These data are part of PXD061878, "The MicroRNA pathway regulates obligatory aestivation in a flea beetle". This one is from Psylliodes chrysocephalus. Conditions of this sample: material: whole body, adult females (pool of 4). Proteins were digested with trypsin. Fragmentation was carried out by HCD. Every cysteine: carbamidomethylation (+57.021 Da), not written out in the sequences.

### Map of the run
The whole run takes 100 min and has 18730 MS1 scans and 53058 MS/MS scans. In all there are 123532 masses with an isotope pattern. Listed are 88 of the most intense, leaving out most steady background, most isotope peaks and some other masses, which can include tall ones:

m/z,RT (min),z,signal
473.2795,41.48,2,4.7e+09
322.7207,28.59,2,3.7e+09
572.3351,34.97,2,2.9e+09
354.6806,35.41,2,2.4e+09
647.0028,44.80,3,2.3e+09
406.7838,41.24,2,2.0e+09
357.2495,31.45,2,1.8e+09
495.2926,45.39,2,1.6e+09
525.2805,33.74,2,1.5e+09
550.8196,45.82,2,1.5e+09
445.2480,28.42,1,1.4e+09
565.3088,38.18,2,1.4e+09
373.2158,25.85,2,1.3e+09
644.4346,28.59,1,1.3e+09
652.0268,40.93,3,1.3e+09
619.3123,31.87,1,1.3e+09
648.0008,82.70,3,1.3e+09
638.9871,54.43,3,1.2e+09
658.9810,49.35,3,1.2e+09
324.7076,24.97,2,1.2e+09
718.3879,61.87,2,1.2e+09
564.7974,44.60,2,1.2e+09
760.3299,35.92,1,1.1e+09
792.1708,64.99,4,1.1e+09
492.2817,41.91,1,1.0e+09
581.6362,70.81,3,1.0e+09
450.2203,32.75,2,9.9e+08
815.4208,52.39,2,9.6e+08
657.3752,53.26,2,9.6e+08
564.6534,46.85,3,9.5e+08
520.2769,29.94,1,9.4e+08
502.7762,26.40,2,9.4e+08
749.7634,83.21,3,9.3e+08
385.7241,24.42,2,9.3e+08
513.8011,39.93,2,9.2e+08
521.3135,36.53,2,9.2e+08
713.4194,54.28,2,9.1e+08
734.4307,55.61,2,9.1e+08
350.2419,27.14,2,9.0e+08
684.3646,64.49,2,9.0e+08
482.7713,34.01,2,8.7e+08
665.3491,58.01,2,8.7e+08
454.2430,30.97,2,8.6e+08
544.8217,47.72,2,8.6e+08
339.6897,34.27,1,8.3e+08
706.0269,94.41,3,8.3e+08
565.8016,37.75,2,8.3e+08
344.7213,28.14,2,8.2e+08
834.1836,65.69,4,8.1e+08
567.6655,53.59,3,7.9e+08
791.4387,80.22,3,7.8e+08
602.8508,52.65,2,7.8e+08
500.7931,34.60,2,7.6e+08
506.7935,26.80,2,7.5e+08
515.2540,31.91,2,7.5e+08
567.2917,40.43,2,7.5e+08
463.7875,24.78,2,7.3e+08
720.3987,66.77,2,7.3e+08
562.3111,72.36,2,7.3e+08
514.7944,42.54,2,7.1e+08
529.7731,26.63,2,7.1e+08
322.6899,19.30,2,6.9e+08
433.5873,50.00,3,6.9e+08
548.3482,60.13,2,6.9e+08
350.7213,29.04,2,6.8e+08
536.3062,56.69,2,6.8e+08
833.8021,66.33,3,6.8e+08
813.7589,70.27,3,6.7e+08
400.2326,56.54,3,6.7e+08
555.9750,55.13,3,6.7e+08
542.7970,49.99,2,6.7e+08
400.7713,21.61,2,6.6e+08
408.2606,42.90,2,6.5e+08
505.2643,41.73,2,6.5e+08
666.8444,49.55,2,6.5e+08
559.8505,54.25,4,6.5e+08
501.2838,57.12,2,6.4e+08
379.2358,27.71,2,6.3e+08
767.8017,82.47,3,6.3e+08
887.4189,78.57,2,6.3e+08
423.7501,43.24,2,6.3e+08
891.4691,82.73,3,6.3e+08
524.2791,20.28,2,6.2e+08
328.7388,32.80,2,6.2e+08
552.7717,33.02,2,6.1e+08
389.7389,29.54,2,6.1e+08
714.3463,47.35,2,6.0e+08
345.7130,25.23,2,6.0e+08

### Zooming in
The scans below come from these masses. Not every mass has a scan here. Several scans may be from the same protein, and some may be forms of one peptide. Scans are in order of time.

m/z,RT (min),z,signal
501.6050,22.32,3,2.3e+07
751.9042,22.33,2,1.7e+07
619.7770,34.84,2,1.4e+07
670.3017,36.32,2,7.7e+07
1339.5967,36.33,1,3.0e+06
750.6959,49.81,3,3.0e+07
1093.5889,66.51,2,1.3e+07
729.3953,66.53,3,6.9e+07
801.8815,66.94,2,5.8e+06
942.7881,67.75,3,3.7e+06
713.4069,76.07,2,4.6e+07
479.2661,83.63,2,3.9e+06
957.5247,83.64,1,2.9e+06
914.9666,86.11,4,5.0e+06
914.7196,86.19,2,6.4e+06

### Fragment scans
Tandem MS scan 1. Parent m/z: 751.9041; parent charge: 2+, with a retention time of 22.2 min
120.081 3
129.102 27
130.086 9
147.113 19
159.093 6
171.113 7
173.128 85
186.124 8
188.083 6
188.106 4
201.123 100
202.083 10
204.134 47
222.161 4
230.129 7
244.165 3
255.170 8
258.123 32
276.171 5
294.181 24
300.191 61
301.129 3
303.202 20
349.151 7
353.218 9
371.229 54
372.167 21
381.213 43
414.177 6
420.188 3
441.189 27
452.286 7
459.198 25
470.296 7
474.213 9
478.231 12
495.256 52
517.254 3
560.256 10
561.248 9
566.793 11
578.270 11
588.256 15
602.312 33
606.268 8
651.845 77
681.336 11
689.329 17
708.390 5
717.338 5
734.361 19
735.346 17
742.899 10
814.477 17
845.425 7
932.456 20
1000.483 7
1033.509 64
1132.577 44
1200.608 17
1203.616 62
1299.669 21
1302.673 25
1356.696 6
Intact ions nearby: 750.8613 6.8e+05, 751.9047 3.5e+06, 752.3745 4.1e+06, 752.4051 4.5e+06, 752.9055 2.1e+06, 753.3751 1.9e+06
Shortlist:
  SIVAVTSRPCEVGK: secure
Fragment ions: {"y1": 147.113, "y2": 204.134, "y3": 303.202, "y6": 689.329, "y7": 845.425, "y8": 932.456, "y9": 1033.509, "y9++": 517.254, "y10": 1132.577, "y10++": 566.793, "y11": 1203.616, "y11++": 602.312, "y12": 1302.673, "y12++": 651.845, "y13++": 708.390, "b2": 201.123, "b3": 300.191, "b4": 371.229, "b5": 470.296, "b8": 814.477, "b11": 1200.608, "b12": 1299.669, "b13": 1356.696, "y1-H2O": 129.102, "y1-NH3": 130.086, "y2-H2O": 186.124, "b4-H2O": 353.218, "b5-H2O": 452.286, "a2": 173.128, "p-H2O++": 742.899, "int VA": 171.113}

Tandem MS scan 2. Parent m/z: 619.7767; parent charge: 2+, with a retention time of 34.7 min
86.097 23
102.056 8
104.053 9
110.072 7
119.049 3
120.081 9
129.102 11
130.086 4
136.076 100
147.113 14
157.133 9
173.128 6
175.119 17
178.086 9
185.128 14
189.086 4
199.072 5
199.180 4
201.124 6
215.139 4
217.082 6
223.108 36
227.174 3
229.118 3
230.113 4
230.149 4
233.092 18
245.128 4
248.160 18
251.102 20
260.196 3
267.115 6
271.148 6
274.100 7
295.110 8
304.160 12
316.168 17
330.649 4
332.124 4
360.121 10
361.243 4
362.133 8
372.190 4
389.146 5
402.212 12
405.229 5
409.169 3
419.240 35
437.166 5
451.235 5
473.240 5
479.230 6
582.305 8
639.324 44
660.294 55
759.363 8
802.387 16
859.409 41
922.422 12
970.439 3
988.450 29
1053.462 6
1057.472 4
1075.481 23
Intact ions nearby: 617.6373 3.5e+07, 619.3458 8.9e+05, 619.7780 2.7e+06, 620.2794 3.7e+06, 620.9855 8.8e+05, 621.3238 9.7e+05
Shortlist:
  YSEGYGYPFR: secure
Fragment ions: {"y1": 175.119, "y3": 419.240, "y4": 582.305, "y5": 639.324, "y6": 802.387, "y7": 859.409, "y8": 988.450, "y9": 1075.481, "b2": 251.102, "b4": 437.166, "y3-NH3": 402.212, "y8-H2O": 970.439, "y9-H2O": 1057.472, "b2-H2O": 233.092, "b3-H2O": 362.133, "a2": 223.108, "a4": 409.169, "int SE-CO": 189.086, "int SE-H2O": 199.072, "int SE": 217.082, "int PF": 245.128, "int SEG": 274.100, "immonium E": 102.056, "immonium F": 120.081, "immonium Y": 136.076}

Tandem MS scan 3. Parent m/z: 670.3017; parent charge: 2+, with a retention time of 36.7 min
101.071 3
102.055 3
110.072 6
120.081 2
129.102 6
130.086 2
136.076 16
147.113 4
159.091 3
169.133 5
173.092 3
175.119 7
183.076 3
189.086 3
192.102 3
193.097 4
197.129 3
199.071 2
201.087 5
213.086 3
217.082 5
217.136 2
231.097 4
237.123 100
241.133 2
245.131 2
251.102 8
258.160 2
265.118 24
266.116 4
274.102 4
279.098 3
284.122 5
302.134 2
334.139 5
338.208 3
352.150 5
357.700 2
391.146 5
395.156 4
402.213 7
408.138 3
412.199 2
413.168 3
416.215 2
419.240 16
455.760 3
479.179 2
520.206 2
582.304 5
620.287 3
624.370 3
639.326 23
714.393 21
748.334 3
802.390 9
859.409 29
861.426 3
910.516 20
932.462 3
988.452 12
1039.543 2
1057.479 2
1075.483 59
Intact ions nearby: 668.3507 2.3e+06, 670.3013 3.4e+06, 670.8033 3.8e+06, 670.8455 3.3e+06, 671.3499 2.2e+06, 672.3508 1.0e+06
Relative to scan 2, this peptide measures about 101.05 Da heavier. Recurring here: that scan's y1, y3, y4, y5, y6, y7, y8 and y9. Moved by the same mass: scan 2's b2 to 352.150 (b3 here).
Shortlist:
  TYSEGYGYPFR: secure
Fragment ions: {"y1": 175.119, "y3": 419.240, "y4": 582.304, "y5": 639.326, "y6": 802.390, "y7": 859.409, "y8": 988.452, "y9": 1075.483, "b2": 265.118, "b3": 352.150, "y3-NH3": 402.213, "y9-H2O": 1057.479, "b3-H2O": 334.139, "b5-H2O": 520.206, "a2": 237.123, "int SE-CO": 189.086, "int SE-H2O": 199.071, "int SE": 217.082, "int PF-CO": 217.136, "int PF": 245.131, "int YS": 251.102, "int SEG": 274.102, "immonium E": 102.055, "immonium F": 120.081, "immonium Y": 136.076}

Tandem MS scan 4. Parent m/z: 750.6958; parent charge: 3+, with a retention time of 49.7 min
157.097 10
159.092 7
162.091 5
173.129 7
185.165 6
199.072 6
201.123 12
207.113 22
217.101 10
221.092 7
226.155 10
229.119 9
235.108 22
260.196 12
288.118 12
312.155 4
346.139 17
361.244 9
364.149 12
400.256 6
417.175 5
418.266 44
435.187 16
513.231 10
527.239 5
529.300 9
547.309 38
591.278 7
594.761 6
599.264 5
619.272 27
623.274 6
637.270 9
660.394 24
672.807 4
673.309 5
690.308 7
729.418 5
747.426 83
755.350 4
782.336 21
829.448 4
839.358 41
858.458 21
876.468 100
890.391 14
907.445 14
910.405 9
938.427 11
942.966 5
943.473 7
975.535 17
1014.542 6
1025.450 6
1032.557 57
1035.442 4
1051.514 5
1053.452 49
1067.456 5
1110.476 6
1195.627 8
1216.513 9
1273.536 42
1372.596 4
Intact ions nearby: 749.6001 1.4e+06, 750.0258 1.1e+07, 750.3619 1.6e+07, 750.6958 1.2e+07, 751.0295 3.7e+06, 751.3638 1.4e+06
Shortlist:
  FSEAPKDDYYGVESLEGTLK via the M+2 peak: secure
Fragment ions: {"y2": 260.196, "y3": 361.244, "y4": 418.266, "y5": 547.309, "y6": 660.394, "y7": 747.426, "y8": 876.468, "y9": 975.535, "y10": 1032.557, "y11": 1195.627, "y16++": 907.445, "y17++": 942.966, "b2": 235.108, "b3": 364.149, "b4": 435.187, "b8": 890.391, "b9": 1053.452, "b10": 1216.513, "b11": 1273.536, "b11++": 637.270, "b12": 1372.596, "y4-H2O": 400.256, "y4-NH3++": 201.123, "y5-H2O": 529.300, "y7-H2O": 729.418, "y8-H2O": 858.458, "y10-H2O": 1014.542, "b3-H2O": 346.139, "b4-H2O": 417.175, "b9-H2O": 1035.442, "a2": 207.113, "int GV": 157.097, "int YG": 221.092, "int PK": 226.155, "int VE": 229.119, "int SEA": 288.118, "int PKDDY": 619.272, "int PKDDYY": 782.336, "y17++ M+1": 943.473}

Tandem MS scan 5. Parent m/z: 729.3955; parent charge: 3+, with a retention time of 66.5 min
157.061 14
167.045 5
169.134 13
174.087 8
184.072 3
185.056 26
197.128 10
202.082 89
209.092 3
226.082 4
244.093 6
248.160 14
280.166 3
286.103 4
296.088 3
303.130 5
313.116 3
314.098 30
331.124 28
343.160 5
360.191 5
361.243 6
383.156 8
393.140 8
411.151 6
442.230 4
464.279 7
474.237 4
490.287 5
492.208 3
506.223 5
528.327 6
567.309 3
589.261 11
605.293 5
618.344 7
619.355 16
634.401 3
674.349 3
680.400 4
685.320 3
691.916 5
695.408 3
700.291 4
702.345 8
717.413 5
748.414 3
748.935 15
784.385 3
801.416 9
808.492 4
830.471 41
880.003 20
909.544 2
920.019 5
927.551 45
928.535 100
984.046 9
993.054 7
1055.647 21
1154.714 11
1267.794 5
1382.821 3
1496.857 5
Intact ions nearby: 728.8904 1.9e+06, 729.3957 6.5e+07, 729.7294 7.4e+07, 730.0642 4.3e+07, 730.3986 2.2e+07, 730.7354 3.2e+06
Shortlist:
  SNEPVYNDLVKPLVQEITK: secure
Fragment ions: {"y2": 248.160, "y3": 361.243, "y4": 490.287, "y5": 618.344, "y6": 717.413, "y8": 927.551, "y8++": 464.279, "y9": 1055.647, "y9++": 528.327, "y10": 1154.714, "y11": 1267.794, "y11++": 634.401, "y12": 1382.821, "y12++": 691.916, "y13": 1496.857, "y13++": 748.935, "y14++": 830.471, "y15++": 880.003, "y16++": 928.535, "y16+++": 619.355, "y17++": 993.054, "b2": 202.082, "b3": 331.124, "y8-H2O": 909.544, "y16-NH3++": 920.019, "y17-H2O++": 984.046, "b2-H2O": 184.072, "b2-NH3": 185.056, "b3-H2O": 313.116, "b3-NH3": 314.098, "b4-NH3": 411.151, "a2": 174.087, "a3": 303.130, "int PV-CO": 169.134, "int PV": 197.128, "int NE-H2O": 226.082, "int NE": 244.093, "int NDL": 343.160, "int PVY": 360.191, "int YND": 393.140, "int NDLV": 442.230, "int PVYN": 474.237, "int VYND": 492.208, "int YNDL": 506.223, "int PLVQE": 567.309, "int PVYND": 589.261, "int PLVQEI": 680.400, "int PVYNDL": 702.345}

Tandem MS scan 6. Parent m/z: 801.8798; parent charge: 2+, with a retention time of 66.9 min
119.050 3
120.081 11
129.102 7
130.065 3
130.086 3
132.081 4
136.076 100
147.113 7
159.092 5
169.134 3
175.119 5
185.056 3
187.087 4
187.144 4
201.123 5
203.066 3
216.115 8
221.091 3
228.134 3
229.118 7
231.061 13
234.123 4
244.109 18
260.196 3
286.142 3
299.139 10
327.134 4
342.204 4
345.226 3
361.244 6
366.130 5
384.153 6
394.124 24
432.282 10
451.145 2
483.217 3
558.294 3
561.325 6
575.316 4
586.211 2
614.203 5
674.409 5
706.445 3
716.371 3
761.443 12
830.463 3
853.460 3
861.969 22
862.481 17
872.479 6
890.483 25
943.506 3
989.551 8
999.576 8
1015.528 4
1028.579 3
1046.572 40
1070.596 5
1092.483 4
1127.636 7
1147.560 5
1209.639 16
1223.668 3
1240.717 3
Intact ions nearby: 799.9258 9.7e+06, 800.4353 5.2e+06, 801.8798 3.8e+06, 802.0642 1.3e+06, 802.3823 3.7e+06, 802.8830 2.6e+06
Shortlist:
  DDYYGVESLE[+14.0157]GTLK: outside chance
Fragment ions: {"y1": 147.113, "y2": 260.196, "y3": 361.244, "y5": 561.325, "y6": 674.409, "y7": 761.443, "y8": 890.483, "y9": 989.551, "y10": 1046.572, "y11": 1209.639, "b2": 231.061, "b3": 394.124, "b5": 614.203, "y1-H2O": 129.102, "y1-NH3": 130.086, "y8-H2O": 872.479, "a2": 203.066, "a3": 366.130, "a5": 586.211, "int SL": 201.123, "int YG": 221.091, "int VE": 229.118, "int GVE": 286.142, "int YY-CO": 299.139, "int YY": 327.134, "int YYG": 384.153, "immonium Y": 136.076}

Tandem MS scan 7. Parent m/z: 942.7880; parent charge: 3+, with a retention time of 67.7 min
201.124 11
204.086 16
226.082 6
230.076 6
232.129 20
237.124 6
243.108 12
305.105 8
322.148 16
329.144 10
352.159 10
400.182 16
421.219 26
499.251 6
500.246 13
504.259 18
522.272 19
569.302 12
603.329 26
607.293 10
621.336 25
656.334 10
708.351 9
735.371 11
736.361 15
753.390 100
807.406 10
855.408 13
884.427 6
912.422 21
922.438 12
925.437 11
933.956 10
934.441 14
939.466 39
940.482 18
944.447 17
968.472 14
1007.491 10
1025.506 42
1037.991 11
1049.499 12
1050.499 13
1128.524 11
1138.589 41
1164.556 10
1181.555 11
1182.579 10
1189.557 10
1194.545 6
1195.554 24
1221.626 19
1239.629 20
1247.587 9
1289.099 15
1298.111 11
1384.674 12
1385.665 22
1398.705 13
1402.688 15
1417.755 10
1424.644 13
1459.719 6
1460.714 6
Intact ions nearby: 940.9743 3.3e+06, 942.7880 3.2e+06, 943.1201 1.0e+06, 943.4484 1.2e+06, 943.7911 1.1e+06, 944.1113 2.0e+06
Shortlist:
  GINDVEFHLITYGGENQWPSHVTVN: secure
Fragment ions: {"y2": 232.129, "y5": 569.302, "y6": 656.334, "y7": 753.390, "y8": 939.466, "y10": 1181.555, "y13": 1424.644, "y20++": 1164.556, "b4": 400.182, "b5": 499.251, "b8": 912.422, "b9": 1025.506, "b10": 1138.589, "b11": 1239.629, "b12": 1402.688, "b13": 1459.719, "b17++": 944.447, "b22++": 1247.587, "b23++": 1298.111, "y7-H2O": 735.371, "y7-NH3": 736.361, "y8-NH3": 922.438, "y9-NH3": 1050.499, "b9-H2O": 1007.491, "b11-H2O": 1221.626, "b12-H2O": 1384.674, "b12-NH3": 1385.665, "b21-NH3++": 1189.557, "b23-H2O++": 1289.099, "a8": 884.427, "int VT": 201.124, "int ND": 230.076, "int NQ": 243.108, "int PSH": 322.148, "int NDV": 329.144, "int PSHV": 421.219, "int PSHVTV": 621.336, "b13 M+1": 1460.714}

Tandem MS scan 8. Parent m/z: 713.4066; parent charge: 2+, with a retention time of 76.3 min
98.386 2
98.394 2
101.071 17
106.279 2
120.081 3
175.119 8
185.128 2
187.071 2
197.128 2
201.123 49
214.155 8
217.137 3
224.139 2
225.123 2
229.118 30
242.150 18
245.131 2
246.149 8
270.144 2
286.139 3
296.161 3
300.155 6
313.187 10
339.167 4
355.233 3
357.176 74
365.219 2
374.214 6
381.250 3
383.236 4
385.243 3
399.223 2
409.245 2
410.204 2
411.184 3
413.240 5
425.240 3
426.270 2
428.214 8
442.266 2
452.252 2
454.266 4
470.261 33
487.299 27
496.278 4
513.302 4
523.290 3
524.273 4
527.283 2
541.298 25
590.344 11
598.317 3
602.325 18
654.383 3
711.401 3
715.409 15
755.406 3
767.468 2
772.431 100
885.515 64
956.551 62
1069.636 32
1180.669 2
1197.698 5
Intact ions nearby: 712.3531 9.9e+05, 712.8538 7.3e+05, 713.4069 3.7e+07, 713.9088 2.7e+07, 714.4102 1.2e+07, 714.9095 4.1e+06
Shortlist:
  DIQLALGLDLQAR: secure
Fragment ions: {"y1": 175.119, "y3": 374.214, "y4": 487.299, "y5": 602.325, "y6": 715.409, "y7": 772.431, "y8": 885.515, "y9": 956.551, "y10": 1069.636, "y11": 1197.698, "b2": 229.118, "b3": 357.176, "b4": 470.261, "b5": 541.298, "b6": 654.383, "b7": 711.401, "y7-NH3": 755.406, "y11-H2O++": 590.344, "b3-H2O": 339.167, "b4-H2O": 452.252, "b5-H2O": 523.290, "b5-NH3": 524.273, "a2": 201.123, "a4": 442.266, "a5": 513.302, "int LA": 185.128, "int IQ-CO": 214.155, "int IQ": 242.150, "int GLD": 286.139, "int QLA": 313.187, "int IQL": 355.233, "int LGLD": 399.223, "int IQLA": 426.270, "int DLQA": 428.214, "immonium Q": 101.071}

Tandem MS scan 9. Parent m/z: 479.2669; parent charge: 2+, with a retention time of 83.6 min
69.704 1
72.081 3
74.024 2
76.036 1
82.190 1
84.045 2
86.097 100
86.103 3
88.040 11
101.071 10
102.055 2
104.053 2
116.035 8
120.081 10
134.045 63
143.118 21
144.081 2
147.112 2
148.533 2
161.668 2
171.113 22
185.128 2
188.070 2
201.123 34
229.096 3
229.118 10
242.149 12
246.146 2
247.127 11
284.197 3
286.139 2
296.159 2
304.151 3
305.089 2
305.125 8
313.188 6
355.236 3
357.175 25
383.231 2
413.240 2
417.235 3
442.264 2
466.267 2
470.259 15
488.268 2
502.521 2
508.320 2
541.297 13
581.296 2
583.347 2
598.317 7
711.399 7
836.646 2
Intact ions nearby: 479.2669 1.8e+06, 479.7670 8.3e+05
Relative to scan 8, this peptide measures about 468.28 Da lighter. Recurring here: scan 8's b2, b3, b4, b5 and b7. Moved by the same mass: scan 8's y5 to 134.045 (y1 here), y6 to 247.127 (y2 here), y7 to 304.151 (y3 here), y8 to 417.235 (y4 here), y9 to 488.268 (y5 here).
Shortlist:
  DIQLALGLD: secure
Fragment ions: {"y1": 134.045, "y2": 247.127, "y3": 304.151, "y4": 417.235, "y5": 488.268, "b2": 229.118, "b3": 357.175, "b4": 470.259, "b5": 541.297, "b7": 711.399, "y1-H2O": 116.035, "y3-H2O": 286.139, "y6-H2O": 583.347, "a1": 88.040, "a2": 201.123, "a4": 442.264, "int LG-CO": 143.118, "int LG": 171.113, "int LA": 185.128, "int IQ": 242.149, "int LGL": 284.197, "int QLA": 313.188, "int IQL": 355.236, "immonium Q-NH3": 84.045, "immonium L/I": 86.097, "immonium Q": 101.071}

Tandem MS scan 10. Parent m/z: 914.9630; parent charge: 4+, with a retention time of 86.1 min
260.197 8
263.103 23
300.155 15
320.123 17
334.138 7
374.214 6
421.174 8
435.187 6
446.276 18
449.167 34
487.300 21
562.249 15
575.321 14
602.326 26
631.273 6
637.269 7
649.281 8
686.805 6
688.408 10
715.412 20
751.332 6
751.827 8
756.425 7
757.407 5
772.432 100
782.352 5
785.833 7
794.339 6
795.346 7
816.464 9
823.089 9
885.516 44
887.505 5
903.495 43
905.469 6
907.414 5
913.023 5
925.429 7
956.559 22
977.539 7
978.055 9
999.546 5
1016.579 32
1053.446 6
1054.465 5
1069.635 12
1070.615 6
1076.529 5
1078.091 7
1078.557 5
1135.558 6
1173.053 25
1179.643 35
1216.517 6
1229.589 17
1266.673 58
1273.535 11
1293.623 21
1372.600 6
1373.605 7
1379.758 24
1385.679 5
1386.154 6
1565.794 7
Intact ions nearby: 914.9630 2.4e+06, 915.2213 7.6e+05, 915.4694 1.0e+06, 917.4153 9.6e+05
Shortlist:
  FSEAPKDDYYGVESLEGTLKDIQLALGLDLQAR via the M+2 peak: probable
Fragment ions: {"y3": 374.214, "y4": 487.300, "y5": 602.326, "y6": 715.412, "y7": 772.432, "y8": 885.516, "y9": 956.559, "y10": 1069.635, "y17++": 913.023, "y18++": 977.539, "b4": 435.187, "b9": 1053.446, "b10": 1216.517, "b11": 1273.535, "b11++": 637.269, "b12": 1372.600, "b12++": 686.805, "b13++": 751.332, "b21++": 1173.053, "b22++": 1229.589, "b23++": 1293.623, "b25++": 1385.679, "b14-H2O++": 785.833, "int LEG": 300.155, "b13++ M+1": 751.827, "b12 M+1": 1373.605}

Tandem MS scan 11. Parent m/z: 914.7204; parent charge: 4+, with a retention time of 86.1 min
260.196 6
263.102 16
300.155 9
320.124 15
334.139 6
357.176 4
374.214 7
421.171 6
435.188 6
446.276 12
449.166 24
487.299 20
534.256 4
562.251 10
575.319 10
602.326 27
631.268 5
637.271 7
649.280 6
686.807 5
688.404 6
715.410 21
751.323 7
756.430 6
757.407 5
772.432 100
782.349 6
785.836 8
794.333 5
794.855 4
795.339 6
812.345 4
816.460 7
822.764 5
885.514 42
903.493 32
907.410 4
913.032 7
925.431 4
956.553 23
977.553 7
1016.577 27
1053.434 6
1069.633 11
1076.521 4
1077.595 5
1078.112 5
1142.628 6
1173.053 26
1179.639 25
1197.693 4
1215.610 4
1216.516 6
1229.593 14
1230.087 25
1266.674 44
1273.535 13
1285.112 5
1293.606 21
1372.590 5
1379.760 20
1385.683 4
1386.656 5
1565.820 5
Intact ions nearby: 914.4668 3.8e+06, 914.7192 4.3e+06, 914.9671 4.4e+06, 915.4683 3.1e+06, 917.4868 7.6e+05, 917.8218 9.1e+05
Shortlist:
  FSEAPKDDYYGVESLEGTLKDIQLALGLDLQAR via the M+1 peak: secure
Fragment ions: {"y3": 374.214, "y4": 487.299, "y5": 602.326, "y6": 715.410, "y7": 772.432, "y8": 885.514, "y9": 956.553, "y10": 1069.633, "y11": 1197.693, "y17++": 913.032, "y18++": 977.553, "y20++": 1077.595, "b4": 435.188, "b10": 1216.516, "b11": 1273.535, "b11++": 637.271, "b12": 1372.590, "b12++": 686.807, "b13++": 751.323, "b14++": 794.855, "b21++": 1173.053, "b22++": 1229.593, "b23++": 1293.606, "b25++": 1385.683, "b14-H2O++": 785.836, "b16-NH3++": 907.410, "b23-NH3++": 1285.112, "int LEG": 300.155, "int DIQ": 357.176, "b22++ M+1": 1230.087}

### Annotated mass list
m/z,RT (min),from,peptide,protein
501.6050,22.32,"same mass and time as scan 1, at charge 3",SIVAVTSRPCEVGK,Apolipophorin (A0A9P0CET2)
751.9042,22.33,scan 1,SIVAVTSRPCEVGK,Apolipophorin (A0A9P0CET2)
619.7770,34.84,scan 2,YSEGYGYPFR,Apolipophorin (A0A9P0CET2)
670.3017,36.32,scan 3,TYSEGYGYPFR,Apolipophorin (A0A9P0CET2)
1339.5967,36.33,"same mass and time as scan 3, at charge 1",TYSEGYGYPFR,Apolipophorin (A0A9P0CET2)
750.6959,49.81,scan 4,FSEAPKDDYYGVESLEGTLK via the M+2 peak,Apolipophorin (A0A9P0CET2)
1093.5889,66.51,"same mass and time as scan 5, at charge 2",SNEPVYNDLVKPLVQEITK,Apolipophorin (A0A9P0CET2)
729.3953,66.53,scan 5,SNEPVYNDLVKPLVQEITK,Apolipophorin (A0A9P0CET2)
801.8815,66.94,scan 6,DDYYGVESLE[+14.0157]GTLK (only a guess),"Apolipophorin (A0A9P0CET2), if the peptide is right"
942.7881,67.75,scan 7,GINDVEFHLITYGGENQWPSHVTVN,Apolipophorin (A0A9P0CET2)
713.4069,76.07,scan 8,DIQLALGLDLQAR,Apolipophorin (A0A9P0CET2)
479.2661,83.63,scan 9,DIQLALGLD,Apolipophorin (A0A9P0CET2)
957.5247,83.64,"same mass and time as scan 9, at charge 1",DIQLALGLD,Apolipophorin (A0A9P0CET2)
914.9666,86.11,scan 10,FSEAPKDDYYGVESLEGTLKDIQLALGLDLQAR via the M+2 peak,Apolipophorin (A0A9P0CET2)
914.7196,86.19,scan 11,FSEAPKDDYYGVESLEGTLKDIQLALGLDLQAR via the M+1 peak,Apolipophorin (A0A9P0CET2)

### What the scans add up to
- Scans 1, 2, 3, 4, 5, 7, 8, 9, 10 and 11: 9 peptides of Apolipophorin (PSYICH_LOCUS3168, A0A9P0CET2). These scans cover residues 3078-3096, 3102-3126, 3140-3183 and 3189-3202 of its 3356 residues. Scan 6 may belong here too.